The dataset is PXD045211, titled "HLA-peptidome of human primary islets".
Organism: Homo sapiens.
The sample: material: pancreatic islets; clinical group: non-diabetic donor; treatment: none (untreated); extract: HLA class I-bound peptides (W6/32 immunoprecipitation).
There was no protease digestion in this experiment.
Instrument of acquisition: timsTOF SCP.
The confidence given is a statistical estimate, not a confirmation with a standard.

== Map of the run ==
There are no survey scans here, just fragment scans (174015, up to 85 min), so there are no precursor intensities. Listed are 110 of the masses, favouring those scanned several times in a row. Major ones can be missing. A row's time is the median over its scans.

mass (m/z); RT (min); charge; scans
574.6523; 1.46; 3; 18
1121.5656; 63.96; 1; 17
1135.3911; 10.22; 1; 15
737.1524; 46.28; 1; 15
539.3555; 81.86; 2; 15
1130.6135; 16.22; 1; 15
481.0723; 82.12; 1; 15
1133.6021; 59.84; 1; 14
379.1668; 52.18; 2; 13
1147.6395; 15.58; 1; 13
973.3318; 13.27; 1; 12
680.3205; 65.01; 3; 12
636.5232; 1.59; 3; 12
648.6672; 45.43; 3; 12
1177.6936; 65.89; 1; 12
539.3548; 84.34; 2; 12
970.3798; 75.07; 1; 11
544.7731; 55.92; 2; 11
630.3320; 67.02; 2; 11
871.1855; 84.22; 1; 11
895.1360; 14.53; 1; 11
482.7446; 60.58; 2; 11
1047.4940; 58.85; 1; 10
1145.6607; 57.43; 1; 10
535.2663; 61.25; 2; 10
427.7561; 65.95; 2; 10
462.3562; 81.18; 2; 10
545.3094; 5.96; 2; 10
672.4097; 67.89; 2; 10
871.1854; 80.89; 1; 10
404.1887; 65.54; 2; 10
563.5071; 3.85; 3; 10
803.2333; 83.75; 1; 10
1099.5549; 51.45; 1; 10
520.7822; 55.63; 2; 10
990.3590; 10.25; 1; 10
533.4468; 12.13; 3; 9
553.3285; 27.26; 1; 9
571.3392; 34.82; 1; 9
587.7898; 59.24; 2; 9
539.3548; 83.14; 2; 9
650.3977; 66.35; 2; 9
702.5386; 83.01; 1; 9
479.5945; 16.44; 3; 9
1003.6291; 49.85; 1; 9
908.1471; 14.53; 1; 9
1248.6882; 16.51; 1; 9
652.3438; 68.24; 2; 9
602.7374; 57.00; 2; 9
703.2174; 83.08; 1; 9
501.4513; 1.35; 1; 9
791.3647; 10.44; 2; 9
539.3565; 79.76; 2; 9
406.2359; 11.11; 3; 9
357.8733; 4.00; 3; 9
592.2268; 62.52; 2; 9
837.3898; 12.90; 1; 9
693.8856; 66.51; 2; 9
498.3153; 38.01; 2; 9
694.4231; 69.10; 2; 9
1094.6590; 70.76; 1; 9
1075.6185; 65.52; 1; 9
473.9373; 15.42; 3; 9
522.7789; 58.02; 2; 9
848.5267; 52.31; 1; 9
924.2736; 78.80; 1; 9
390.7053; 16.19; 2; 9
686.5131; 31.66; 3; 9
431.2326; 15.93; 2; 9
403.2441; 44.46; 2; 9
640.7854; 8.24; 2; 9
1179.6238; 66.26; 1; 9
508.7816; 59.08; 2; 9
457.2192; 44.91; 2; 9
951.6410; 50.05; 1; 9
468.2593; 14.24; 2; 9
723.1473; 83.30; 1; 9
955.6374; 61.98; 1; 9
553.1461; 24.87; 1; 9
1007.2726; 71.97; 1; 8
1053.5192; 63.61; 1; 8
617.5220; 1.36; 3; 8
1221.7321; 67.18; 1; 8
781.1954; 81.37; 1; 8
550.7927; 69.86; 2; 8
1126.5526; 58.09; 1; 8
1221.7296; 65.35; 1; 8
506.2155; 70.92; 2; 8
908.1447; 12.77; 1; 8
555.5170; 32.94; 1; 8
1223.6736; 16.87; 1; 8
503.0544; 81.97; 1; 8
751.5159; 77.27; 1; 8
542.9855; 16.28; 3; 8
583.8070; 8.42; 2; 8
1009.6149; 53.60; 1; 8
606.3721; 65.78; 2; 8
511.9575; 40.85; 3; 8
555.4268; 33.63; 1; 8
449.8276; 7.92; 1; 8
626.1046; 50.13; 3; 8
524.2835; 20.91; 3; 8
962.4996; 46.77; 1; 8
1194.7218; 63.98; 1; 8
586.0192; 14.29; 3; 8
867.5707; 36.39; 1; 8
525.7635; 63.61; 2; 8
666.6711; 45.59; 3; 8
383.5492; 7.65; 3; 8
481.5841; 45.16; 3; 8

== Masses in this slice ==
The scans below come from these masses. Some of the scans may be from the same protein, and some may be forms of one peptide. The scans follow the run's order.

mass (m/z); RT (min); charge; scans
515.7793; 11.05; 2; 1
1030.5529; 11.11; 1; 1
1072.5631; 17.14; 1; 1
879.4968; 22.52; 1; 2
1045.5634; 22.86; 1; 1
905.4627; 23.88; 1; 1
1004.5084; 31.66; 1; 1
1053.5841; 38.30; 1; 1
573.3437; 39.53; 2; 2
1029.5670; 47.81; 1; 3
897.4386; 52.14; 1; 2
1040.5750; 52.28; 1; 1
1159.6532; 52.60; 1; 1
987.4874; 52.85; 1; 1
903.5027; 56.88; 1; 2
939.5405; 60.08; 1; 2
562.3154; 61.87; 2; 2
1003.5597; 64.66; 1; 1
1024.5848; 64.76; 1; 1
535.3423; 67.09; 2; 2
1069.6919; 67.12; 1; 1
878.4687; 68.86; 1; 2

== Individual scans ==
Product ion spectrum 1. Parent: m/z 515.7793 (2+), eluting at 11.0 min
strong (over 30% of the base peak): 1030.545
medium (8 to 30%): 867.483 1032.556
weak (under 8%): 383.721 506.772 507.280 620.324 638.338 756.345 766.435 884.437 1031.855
Top hit: YTKMMTKK
Chance of being right: 99%
Close rivals: none
Source protein: Glucose-6-phosphate 1-dehydrogenase (G6PD, P11413)
Annotation:
- y6^2, 383.72
- parent-H2O^2, 506.77
- y5-H2O, 620.32
- y5, 638.34
- b6, 756.35
- y6, 766.44
- y7, 867.48
- b7, 884.44
- parent, 1030.55

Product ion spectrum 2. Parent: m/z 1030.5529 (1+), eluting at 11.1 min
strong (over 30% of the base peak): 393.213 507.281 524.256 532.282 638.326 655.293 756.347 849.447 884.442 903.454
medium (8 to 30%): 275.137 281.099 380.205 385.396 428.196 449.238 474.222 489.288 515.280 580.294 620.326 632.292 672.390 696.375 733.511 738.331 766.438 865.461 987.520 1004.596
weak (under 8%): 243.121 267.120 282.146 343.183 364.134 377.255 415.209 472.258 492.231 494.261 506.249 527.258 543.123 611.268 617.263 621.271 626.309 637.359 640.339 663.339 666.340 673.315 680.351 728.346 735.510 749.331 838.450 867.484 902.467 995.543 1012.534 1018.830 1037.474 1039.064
The same neutral mass as scan 1, at another charge and at about the same time. The peaks in common include scan 1's b6, b7, y5, y6 and y7.
Top hit: YTKMMTKK
Chance of being right: 99%
Close rivals: none
Source protein: Glucose-6-phosphate 1-dehydrogenase (G6PD, P11413)
Annotation:
- int(MMT), 364.13
- b3, 393.21
- y4-H2O, 489.29
- int(TKMM), 492.23
- b4-H2O, 506.25
- b4, 524.26
- y5-H2O, 620.33
- y5, 638.33
- b5, 655.29
- a6, 728.35
- b6-H2O, 738.33
- b6, 756.35
- y6, 766.44
- y7, 867.48
- b7, 884.44
- parent-H2O, 1012.53

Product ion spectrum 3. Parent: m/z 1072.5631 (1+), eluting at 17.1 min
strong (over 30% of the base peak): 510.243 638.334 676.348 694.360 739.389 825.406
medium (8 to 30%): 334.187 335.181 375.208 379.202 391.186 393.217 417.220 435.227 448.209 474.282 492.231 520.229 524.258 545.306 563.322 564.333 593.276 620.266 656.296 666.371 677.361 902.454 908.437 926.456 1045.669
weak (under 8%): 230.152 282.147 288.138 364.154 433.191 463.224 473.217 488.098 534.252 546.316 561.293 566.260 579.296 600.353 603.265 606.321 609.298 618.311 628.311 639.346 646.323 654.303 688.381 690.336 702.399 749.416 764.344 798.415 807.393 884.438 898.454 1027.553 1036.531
Top hit: AVYTKMMTK
Chance of being right: 99%
Close rivals: none
Source protein: Glucose-6-phosphate 1-dehydrogenase (G6PD, P11413)
Annotation:
- y2-H2O, 230.15
- int(YTK-H2O), 375.21
- y3, 379.20
- int(KMM), 391.19
- int(YTK), 393.22
- b4-H2O, 417.22
- b4, 435.23
- y4-H2O, 492.23
- y4, 510.24
- int(YTKM), 524.26
- b5-H2O, 545.31
- b5-H2O+i, 546.32
- b5, 563.32
- b5+i, 564.33
- y5, 638.33
- y5+i, 639.35
- a6, 666.37
- b6-H2O, 676.35
- b6-H2O+i, 677.36
- b6, 694.36
- y6, 739.39
- b7-H2O, 807.39
- b7, 825.41
- y7-H2O, 884.44
- a8, 898.45
- y7, 902.45
- b8-H2O, 908.44
- b8, 926.46

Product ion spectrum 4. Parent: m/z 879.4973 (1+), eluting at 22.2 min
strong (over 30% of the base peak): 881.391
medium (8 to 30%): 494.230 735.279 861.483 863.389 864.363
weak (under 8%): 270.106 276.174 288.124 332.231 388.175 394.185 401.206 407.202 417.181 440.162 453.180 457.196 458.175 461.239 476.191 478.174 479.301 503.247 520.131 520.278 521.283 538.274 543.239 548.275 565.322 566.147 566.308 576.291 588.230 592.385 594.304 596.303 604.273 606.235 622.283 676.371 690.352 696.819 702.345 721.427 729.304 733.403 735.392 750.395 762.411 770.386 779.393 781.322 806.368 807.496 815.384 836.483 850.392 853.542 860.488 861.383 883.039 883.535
Top hit: ASEIFKGK
Chance of being right: 85%
Close rivals: ASELFKGK, probability 10%
The I/L forms fit the peaks equally well.
Source protein: Unconventional myosin-Ic (MYO1C, O00159) (or a close relative)
Annotation, assuming the first:
- b3, 288.12
- y3, 332.23
- b4, 401.21
- y4, 479.30
- a5, 520.28
- b5, 548.28
- y5, 592.39
- b6, 676.37
- y6, 721.43
- parent-H2O, 861.48

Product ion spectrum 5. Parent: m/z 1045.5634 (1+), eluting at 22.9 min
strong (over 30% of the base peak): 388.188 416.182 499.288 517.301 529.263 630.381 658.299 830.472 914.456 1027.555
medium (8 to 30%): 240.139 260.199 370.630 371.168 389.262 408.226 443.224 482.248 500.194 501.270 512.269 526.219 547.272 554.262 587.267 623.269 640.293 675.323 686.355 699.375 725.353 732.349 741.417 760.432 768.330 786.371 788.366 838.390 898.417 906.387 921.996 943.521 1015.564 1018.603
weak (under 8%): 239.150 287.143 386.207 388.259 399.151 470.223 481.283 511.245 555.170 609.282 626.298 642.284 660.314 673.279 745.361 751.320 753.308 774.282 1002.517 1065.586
Top hit: SQAEIEQKI
Chance of being right: 99%
Close rivals: none
Source protein: Ras association domain-containing protein 1 (RASSF1, Q9NS23)
Annotation:
- y2, 260.20
- b3, 287.14
- int(EQK), 386.21
- a4, 388.19
- y3, 388.26
- b4-NH3, 399.15
- b4, 416.18
- int(AEIE), 443.22
- y4-H2O, 499.29
- a5, 501.27
- b5-H2O, 511.25
- y4, 517.30
- b5, 529.26
- y5, 630.38
- b6-H2O, 640.29
- b6, 658.30
- y6-H2O, 741.42
- b7, 786.37
- y7, 830.47
- b8, 914.46
- parent-H2O, 1027.56

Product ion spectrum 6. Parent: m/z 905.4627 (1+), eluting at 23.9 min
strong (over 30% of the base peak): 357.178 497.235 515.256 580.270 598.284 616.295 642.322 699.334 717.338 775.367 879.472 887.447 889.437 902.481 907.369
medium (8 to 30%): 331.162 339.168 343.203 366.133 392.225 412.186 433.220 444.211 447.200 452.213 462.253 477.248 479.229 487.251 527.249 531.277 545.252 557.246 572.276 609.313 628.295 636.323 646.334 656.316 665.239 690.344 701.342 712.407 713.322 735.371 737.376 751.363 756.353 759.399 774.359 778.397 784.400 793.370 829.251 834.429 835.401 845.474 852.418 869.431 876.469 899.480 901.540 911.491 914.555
Top hit: APTSSATTGL
Chance of being right: 99%
Close rivals: none
Source protein: Nuclear pore glycoprotein p62 (NUP62, P37198)
Annotation:
- int(ATTG), 331.16
- b4, 357.18
- b5, 444.21
- y5, 462.25
- a6, 487.25
- b6-H2O, 497.24
- b6, 515.26
- y6-H2O, 531.28
- int(PTSSAT), 545.25
- b7-H2O, 598.28
- b7, 616.30
- y7, 636.32
- b8-H2O, 699.33
- b8, 717.34
- y8, 737.38
- b9-H2O, 756.35
- b9, 774.36
- y9, 834.43
- parent-H2O, 887.45

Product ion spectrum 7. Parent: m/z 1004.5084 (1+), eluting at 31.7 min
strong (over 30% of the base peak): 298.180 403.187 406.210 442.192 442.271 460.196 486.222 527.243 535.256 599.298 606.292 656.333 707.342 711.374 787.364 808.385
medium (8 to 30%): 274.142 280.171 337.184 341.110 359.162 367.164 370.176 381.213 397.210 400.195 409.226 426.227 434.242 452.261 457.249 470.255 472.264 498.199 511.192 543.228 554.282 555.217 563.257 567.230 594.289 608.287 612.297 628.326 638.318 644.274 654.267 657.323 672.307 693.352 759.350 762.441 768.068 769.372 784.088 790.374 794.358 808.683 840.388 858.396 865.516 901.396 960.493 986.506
Top hit: PVTTAEGMAK
Chance of being right: 99%
Close rivals: none
Source protein: Histone H1.10 (H1-10, Q92522)
Annotation:
- int(TTA), 274.14
- b3, 298.18
- int(TTAE), 403.19
- y4, 406.21
- a5, 442.27
- b5-H2O, 452.26
- b5, 470.26
- y5, 535.26
- b6, 599.30
- y6, 606.29
- a7, 628.33
- b7-H2O, 638.32
- b7, 656.33
- y7, 707.34
- b8-H2O, 769.37
- b8, 787.36
- y8-H2O, 790.37
- y8, 808.39
- b9-H2O, 840.39
- b9, 858.40
- parent-H2O, 986.51

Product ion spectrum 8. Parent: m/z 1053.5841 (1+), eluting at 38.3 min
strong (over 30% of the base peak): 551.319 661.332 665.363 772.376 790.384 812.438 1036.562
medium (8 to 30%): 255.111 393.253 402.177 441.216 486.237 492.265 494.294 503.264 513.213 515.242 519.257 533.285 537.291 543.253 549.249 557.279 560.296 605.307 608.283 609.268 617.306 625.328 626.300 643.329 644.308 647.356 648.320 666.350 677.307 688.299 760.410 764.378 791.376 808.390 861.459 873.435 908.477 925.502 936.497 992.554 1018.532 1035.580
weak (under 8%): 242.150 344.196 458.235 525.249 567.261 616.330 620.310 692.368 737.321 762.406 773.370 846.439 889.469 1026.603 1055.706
Top hit: QIFNGTFVK
Chance of being right: 99%
Close rivals: none
Source protein: Large ribosomal subunit protein uL30 (RPL7, P18124)
Annotation:
- b2, 242.15
- y3, 393.25
- b4-NH3, 486.24
- y4, 494.29
- b4, 503.26
- b5-NH3, 543.25
- y5, 551.32
- b5, 560.30
- b6-H2O, 643.33
- b6-NH3, 644.31
- y6-H2O, 647.36
- y6-NH3, 648.32
- b6, 661.33
- y6, 665.36
- b7-H2O, 790.38
- b7-NH3, 791.38
- b7, 808.39
- y7, 812.44
- b8-H2O, 889.47
- y8-NH3, 908.48
- y8, 925.50
- parent-H2O, 1035.58
- parent-NH3, 1036.56

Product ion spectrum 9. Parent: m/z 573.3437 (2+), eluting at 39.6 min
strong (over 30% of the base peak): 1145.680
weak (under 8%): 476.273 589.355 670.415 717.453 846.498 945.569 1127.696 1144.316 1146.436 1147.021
Top hit: SLVEKILSEK
Chance of being right: 90%
Close rivals: none
Source protein: Transcobalamin-1 (TCN1, P20061)
Annotation:
- y4, 476.27
- y5, 589.36
- b6, 670.42
- y6, 717.45
- y7, 846.50
- y8, 945.57
- parent, 1145.68

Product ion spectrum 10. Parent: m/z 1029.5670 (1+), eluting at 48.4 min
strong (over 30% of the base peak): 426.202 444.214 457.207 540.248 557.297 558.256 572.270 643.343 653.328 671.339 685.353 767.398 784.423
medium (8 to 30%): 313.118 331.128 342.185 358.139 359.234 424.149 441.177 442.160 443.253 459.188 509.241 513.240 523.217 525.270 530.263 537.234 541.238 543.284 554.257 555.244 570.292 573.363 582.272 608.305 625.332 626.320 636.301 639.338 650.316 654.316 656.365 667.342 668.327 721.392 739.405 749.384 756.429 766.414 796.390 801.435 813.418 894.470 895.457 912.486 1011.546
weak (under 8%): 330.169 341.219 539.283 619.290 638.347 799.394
Top hit: VQNDTLLQV
Chance of being right: 65%
Close rivals: DLQSNLLQV, probability 35%
The fragments do not clearly separate these candidates.
Source protein: Histone H1.10 (H1-10, Q92522), if the peptide is right
Annotation, assuming the first:
- int(NDT-H2O), 313.12
- int(DTL), 330.17
- int(NDT), 331.13
- y3-H2O, 341.22
- b3, 342.19
- int(QND), 358.14
- y3, 359.23
- int(DTLL), 443.25
- int(NDTL), 444.21
- b4, 457.21
- int(QNDT), 459.19
- a5, 530.26
- b5-H2O, 540.25
- b5-NH3, 541.24
- b5, 558.26
- y5, 573.36
- a6, 643.34
- b6-H2O, 653.33
- b6-NH3, 654.32
- b6, 671.34
- a7, 756.43
- b7-H2O, 766.41
- b7-NH3, 767.40
- b7, 784.42
- b8-H2O, 894.47
- b8-NH3, 895.46
- b8, 912.49
- parent-H2O, 1011.55

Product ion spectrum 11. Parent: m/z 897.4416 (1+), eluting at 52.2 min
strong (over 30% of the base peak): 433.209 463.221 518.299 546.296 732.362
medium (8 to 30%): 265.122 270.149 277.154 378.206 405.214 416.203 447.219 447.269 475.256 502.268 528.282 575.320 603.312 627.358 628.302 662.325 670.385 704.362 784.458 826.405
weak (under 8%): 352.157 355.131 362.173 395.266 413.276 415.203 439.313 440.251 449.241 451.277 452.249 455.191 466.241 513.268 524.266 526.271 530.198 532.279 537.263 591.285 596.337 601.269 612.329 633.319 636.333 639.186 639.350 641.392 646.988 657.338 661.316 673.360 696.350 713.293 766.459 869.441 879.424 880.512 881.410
Top hit: APTYLGEF
Chance of being right: 99%
Close rivals: none
Source protein: Deoxyhypusine synthase (DHPS, P49366)
Annotation:
- int(TY), 265.12
- b3, 270.15
- int(YL), 277.15
- y3, 352.16
- int(PTY), 362.17
- int(TYL), 378.21
- a4, 405.21
- b4-H2O, 415.20
- b4, 433.21
- y4-H2O, 447.22
- int(YLGE), 463.22
- int(PTYL), 475.26
- a5, 518.30
- b5-H2O, 528.28
- int(PTYLG), 532.28
- b5, 546.30
- a6, 575.32
- b6, 603.31
- y5, 628.30
- int(PTYLGE), 661.32
- a7, 704.36
- b7, 732.36
- y7, 826.41
- parent-H2O, 879.42

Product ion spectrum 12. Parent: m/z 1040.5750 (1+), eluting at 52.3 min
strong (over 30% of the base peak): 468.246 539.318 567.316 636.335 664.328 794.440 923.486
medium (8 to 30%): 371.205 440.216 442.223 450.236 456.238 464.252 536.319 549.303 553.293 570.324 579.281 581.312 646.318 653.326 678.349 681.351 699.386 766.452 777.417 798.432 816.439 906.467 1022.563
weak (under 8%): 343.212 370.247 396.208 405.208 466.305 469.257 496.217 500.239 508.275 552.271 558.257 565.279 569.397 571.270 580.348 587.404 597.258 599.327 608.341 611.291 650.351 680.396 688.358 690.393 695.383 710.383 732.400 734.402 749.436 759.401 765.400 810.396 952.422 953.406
Top hit: [-17.0265]-QIKDVNLEV
Chance of being right: 99%
Close rivals: none
Source protein: N-myc-interactor (NMI, Q13287)
Annotation:
- b4-H2O, 450.24
- y4-H2O, 456.24
- b4, 468.25
- b4+i, 469.26
- a5, 539.32
- b5-H2O, 549.30
- b5, 567.32
- b6-NH3, 664.33
- b6, 681.35
- y6, 688.36
- a7, 766.45
- b7-NH3, 777.42
- b7, 794.44
- y7-H2O, 798.43
- y7, 816.44
- b8-NH3, 906.47
- b8, 923.49
- parent-H2O, 1022.56

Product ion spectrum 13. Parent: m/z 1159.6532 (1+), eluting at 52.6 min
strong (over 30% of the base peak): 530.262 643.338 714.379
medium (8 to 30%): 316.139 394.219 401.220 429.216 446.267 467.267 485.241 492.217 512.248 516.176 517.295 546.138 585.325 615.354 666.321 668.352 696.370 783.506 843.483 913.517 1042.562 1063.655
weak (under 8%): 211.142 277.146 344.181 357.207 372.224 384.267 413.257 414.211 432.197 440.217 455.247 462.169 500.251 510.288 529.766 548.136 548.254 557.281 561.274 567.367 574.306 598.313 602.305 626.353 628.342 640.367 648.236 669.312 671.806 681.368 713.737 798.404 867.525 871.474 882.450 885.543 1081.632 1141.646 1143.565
Top hit: TLWEIAKAEV
Chance of being right: 99%
Close rivals: none
Source protein: Cytoplasmic dynein 2 light intermediate chain 1 (DYNC2LI1, Q8TCX1)
Annotation:
- int(IAKA), 384.27
- b3, 401.22
- int(LWE), 429.22
- y4, 446.27
- int(WEIA), 500.25
- y5, 517.30
- b4, 530.26
- a5, 615.35
- b5, 643.34
- b6-H2O, 696.37
- b6, 714.38
- b8, 913.52
- b9, 1042.56
- parent-H2O, 1141.65

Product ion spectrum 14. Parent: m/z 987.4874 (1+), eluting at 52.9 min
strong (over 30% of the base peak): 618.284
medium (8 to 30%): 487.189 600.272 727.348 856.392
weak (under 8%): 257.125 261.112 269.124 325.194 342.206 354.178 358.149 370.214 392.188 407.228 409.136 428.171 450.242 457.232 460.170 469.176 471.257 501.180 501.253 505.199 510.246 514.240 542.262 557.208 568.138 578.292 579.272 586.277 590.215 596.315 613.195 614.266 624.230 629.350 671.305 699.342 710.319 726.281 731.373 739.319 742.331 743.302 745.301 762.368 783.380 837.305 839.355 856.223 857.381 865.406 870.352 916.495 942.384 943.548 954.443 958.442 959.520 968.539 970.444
Top hit: GQALPEMEI
Chance of being right: 99%
Close rivals: none
Source protein: Heat shock protein 75 kDa, mitochondrial (TRAP1, Q12931)
Annotation:
- b3, 257.13
- int(PEM), 358.15
- b4, 370.21
- y3, 392.19
- b5-NH3, 450.24
- int(PEME), 487.19
- b6-H2O, 578.29
- b6-NH3, 579.27
- b6, 596.32
- y5-H2O, 600.27
- y5, 618.28
- b7-NH3, 710.32
- b7, 727.35
- y6, 731.37
- b8-NH3, 839.36
- b8, 856.39
- b8+i, 857.38
- parent-NH3, 970.44

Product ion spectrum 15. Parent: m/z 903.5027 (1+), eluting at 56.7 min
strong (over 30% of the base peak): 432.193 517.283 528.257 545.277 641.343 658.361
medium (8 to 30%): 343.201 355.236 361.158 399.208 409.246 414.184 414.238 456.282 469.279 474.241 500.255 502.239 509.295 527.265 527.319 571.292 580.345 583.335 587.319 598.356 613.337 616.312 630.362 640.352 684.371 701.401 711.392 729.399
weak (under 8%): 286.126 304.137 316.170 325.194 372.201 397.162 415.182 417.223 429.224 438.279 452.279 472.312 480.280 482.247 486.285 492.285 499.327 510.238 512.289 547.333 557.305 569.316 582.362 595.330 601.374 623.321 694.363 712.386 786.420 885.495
Top hit: AMTQLLAGV
Chance of being right: 98%
Close rivals: none
Source protein: Tenascin (TNC, P24821)
Annotation:
- b3, 304.14
- int(TQL), 343.20
- int(QLL), 355.24
- int(MTQ), 361.16
- b4-H2O, 414.18
- b4-H2O+i, 415.18
- b4, 432.19
- int(TQLL), 456.28
- y5, 472.31
- int(MTQL), 474.24
- a5, 517.28
- b5-H2O, 527.27
- b5, 545.28
- a6, 630.36
- b6-H2O, 640.35
- b6, 658.36
- a7, 701.40
- b7-H2O, 711.39
- b7-H2O+i, 712.39
- b7, 729.40
- b8, 786.42
- parent-H2O, 885.50

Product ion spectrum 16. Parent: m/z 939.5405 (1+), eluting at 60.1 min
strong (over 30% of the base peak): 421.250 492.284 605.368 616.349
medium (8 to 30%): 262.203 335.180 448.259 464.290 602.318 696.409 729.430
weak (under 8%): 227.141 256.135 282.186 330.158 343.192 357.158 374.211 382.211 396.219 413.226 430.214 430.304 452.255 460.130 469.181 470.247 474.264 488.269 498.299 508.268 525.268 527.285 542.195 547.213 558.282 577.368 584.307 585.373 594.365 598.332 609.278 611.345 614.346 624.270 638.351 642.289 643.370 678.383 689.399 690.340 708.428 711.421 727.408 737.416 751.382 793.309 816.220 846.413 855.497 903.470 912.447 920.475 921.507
Top hit: [-17.0265]-QVLPALMGK
Chance of being right: 99%
Close rivals: none
Source protein: Transcobalamin-1 (TCN1, P20061)
Annotation:
- int(LPA), 282.19
- y3, 335.18
- int(PALM), 413.23
- b4, 421.25
- y4, 448.26
- a5, 464.29
- int(PALMG), 470.25
- b5-H2O, 474.26
- b5, 492.28
- a6, 577.37
- b6, 605.37
- y6, 616.35
- y7, 729.43
- parent-H2O, 921.51

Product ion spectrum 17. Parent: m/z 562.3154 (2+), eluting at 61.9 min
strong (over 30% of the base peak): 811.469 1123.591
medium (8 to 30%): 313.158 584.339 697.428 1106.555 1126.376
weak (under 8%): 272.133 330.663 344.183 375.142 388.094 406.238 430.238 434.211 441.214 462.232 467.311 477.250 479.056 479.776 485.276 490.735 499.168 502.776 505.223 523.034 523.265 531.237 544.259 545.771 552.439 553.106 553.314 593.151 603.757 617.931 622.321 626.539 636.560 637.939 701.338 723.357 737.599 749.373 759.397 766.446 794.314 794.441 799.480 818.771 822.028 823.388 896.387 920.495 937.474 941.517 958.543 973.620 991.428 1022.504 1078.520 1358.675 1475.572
Top hit: KNLEVLNFF
Chance of being right: 99%
Close rivals: none
Source protein: Ras suppressor protein 1 (RSU1, Q15404)
Annotation:
- y2, 313.16
- b7^2, 406.24
- b8^2, 479.78
- b4, 485.28
- y4-NH3, 523.27
- parent-H2O^2, 553.31
- b5, 584.34
- y5-NH3, 622.32
- b6, 697.43
- b7-NH3, 794.44
- b7, 811.47
- b8-NH3, 941.52
- b8, 958.54

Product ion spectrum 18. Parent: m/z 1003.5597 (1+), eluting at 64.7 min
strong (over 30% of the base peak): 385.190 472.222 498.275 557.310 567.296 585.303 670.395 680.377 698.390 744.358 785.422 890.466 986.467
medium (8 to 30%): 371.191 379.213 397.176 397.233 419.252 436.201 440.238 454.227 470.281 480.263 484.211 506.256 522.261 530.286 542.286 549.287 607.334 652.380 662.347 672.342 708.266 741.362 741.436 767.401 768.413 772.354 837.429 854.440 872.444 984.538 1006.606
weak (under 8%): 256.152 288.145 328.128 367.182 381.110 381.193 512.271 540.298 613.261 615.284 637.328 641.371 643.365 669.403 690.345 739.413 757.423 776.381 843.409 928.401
Top hit: LPWTSISSL
Chance of being right: 99%
Close rivals: none
Source protein: Aprataxin (APTX, Q7Z2E3)
Annotation:
- int(PWT-H2O), 367.18
- int(PWT), 385.19
- y4, 419.25
- a4, 470.28
- int(PWTS), 472.22
- b4-H2O, 480.26
- b4, 498.28
- a5, 557.31
- b5-H2O, 567.30
- b5, 585.30
- y6, 607.33
- a6, 670.40
- int(PWTSIS), 672.34
- b6-H2O, 680.38
- b6, 698.39
- a7, 757.42
- b7-H2O, 767.40
- b7, 785.42
- b8-H2O, 854.44
- b8, 872.44
- y8, 890.47

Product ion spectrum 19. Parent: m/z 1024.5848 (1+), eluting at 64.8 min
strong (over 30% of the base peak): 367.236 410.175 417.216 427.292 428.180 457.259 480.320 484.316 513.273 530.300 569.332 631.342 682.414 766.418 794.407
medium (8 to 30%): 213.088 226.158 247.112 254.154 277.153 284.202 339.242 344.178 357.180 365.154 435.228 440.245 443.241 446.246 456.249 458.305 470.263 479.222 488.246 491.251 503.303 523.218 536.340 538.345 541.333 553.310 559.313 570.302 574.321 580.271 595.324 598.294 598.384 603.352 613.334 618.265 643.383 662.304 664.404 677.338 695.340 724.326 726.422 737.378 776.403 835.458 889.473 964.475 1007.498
Top hit: YTYIGPVLV
Chance of being right: 99%
Close rivals: none
Source protein: Unconventional myosin-Ic (MYO1C, O00159)
Annotation:
- y4, 427.29
- b3, 428.18
- y5, 484.32
- b5-H2O, 580.27
- b5, 598.29
- b6-H2O, 677.34
- b6, 695.34
- a7, 766.42
- b7-H2O, 776.40
- b7, 794.41
- b8-H2O, 889.47

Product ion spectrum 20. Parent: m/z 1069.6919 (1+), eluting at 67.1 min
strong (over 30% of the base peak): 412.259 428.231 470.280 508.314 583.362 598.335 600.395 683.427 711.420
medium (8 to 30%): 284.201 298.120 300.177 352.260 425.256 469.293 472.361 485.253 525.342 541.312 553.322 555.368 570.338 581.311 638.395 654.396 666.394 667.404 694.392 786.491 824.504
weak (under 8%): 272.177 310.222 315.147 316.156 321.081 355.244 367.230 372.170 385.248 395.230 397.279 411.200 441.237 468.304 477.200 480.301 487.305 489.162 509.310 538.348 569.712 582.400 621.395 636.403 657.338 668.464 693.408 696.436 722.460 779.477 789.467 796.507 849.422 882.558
Top hit: GLLWQIIKV
Chance of being right: 99%
Close rivals: none
Source protein: Plastin-1 (PLS1, Q14651)
Annotation:
- b3, 284.20
- int(LWQ), 428.23
- b4, 470.28
- y4, 472.36
- int(LLWQ), 541.31
- a5, 570.34
- b5-NH3, 581.31
- b5, 598.34
- y5, 600.40
- a6, 683.43
- b6-H2O, 693.41
- b6-NH3, 694.39
- b6, 711.42
- y6, 786.49
- a7, 796.51
- b7, 824.50
- y7-NH3, 882.56

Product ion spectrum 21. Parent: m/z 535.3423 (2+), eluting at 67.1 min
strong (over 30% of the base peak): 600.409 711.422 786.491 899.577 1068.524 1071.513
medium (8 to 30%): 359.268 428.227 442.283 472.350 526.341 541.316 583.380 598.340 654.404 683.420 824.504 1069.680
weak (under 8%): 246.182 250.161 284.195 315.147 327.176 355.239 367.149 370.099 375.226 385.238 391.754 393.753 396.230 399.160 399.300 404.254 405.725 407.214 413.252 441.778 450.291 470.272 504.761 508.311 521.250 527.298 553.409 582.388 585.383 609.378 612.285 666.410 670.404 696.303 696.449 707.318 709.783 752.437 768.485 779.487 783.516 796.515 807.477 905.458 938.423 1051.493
The same neutral mass as scan 20, at another charge and at about the same time. Recurring here: scan 20's b3, b4, b5, b6, b7, y4, y5 and y6.
Top hit: GLLWQIIKV
Chance of being right: 99%
Close rivals: none
Source protein: Plastin-1 (PLS1, Q14651)
Annotation:
- y2, 246.18
- b3, 284.20
- int(WQ), 315.15
- int(QII), 355.24
- y3, 359.27
- y6-NH3^2, 385.24
- y6^2, 393.75
- int(LLW), 413.25
- int(LWQ), 428.23
- y7-NH3^2, 441.78
- a4, 442.28
- y7^2, 450.29
- b4, 470.27
- y4, 472.35
- parent-H2O^2, 526.34
- int(LLWQ), 541.32
- y5-NH3, 583.38
- b5, 598.34
- y5, 600.41
- a6, 683.42
- b6, 711.42
- y6, 786.49
- a7, 796.52
- b7-NH3, 807.48
- b7, 824.50
- y7, 899.58
- parent, 1069.68

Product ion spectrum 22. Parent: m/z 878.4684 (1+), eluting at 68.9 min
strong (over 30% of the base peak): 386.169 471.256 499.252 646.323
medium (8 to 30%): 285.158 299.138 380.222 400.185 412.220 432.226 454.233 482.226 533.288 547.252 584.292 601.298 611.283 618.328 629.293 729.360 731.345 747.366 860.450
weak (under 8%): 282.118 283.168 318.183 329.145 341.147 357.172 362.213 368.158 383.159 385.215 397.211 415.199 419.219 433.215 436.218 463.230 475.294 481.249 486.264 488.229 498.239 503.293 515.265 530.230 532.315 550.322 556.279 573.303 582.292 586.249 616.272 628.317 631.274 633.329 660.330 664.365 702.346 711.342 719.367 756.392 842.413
Top hit: DVNGLFTL
Chance of being right: 99%
Close rivals: none
Source protein: Ras suppressor protein 1 (RSU1, Q15404)
Annotation:
- int(NGL), 285.16
- int(GLF), 318.18
- b3, 329.15
- y3-H2O, 362.21
- b4-H2O, 368.16
- y3, 380.22
- b4, 386.17
- int(NGLF), 432.23
- a5, 471.26
- y4-H2O, 475.29
- b5-H2O, 481.25
- b5-NH3, 482.23
- b5, 499.25
- y5-H2O, 532.32
- y5, 550.32
- a6, 618.33
- b6-H2O, 628.32
- b6-NH3, 629.29
- b6, 646.32
- y6, 664.37
- a7, 719.37
- b7-H2O, 729.36
- b7, 747.37
- parent-H2O, 860.45

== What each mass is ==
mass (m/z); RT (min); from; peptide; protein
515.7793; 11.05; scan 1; YTKMMTKK; G6PD
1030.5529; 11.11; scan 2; YTKMMTKK; G6PD
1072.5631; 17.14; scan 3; AVYTKMMTK; G6PD
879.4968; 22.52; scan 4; ASEIFKGK; MYO1C (or a close relative)
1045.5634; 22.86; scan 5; SQAEIEQKI; RASSF1
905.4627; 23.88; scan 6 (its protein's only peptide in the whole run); APTSSATTGL; NUP62 (rests on one peptide)
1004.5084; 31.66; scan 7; PVTTAEGMAK; H1-10
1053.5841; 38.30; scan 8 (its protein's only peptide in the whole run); QIFNGTFVK; RPL7 (rests on one peptide)
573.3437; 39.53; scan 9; SLVEKILSEK; TCN1
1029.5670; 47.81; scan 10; VQNDTLLQV (uncertain); H1-10, if the peptide is right
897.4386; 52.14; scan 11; APTYLGEF; DHPS
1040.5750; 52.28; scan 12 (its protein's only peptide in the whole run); [-17.0265]-QIKDVNLEV; NMI (rests on one peptide)
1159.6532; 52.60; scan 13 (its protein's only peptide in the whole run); TLWEIAKAEV; DYNC2LI1 (rests on one peptide)
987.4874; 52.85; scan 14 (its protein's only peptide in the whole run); GQALPEMEI; TRAP1 (rests on one peptide)
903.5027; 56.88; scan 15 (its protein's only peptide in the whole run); AMTQLLAGV; TNC (rests on one peptide)
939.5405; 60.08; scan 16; [-17.0265]-QVLPALMGK; TCN1
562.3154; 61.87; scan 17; KNLEVLNFF; RSU1
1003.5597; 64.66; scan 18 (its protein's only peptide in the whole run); LPWTSISSL; APTX (rests on one peptide)
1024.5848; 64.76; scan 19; YTYIGPVLV; MYO1C
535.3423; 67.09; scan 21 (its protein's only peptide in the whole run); GLLWQIIKV; PLS1 (rests on one peptide)
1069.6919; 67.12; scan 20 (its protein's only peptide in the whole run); GLLWQIIKV; PLS1 (rests on one peptide)
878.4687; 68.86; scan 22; DVNGLFTL; RSU1

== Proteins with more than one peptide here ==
- Scans 1, 2 and 3: 2 peptides of Glucose-6-phosphate 1-dehydrogenase (G6PD, P11413). These scans cover residues 399-408 of its 515 residues.
- Scans 4 and 19: 2 peptides of Unconventional myosin-Ic (MYO1C, O00159). These scans cover residues 77-85 and 877-884 of its 1063 residues. 1 of the peptides could also come from a close relative.
- Scans 9 and 16: 2 peptides of Transcobalamin-1 (TCN1, P20061). These scans cover residues 223-232 and 289-297 of its 433 residues.
- Scans 17 and 22: 2 peptides of Ras suppressor protein 1 (RSU1, Q15404). These scans cover residues 32-39 and 63-71 of its 277 residues.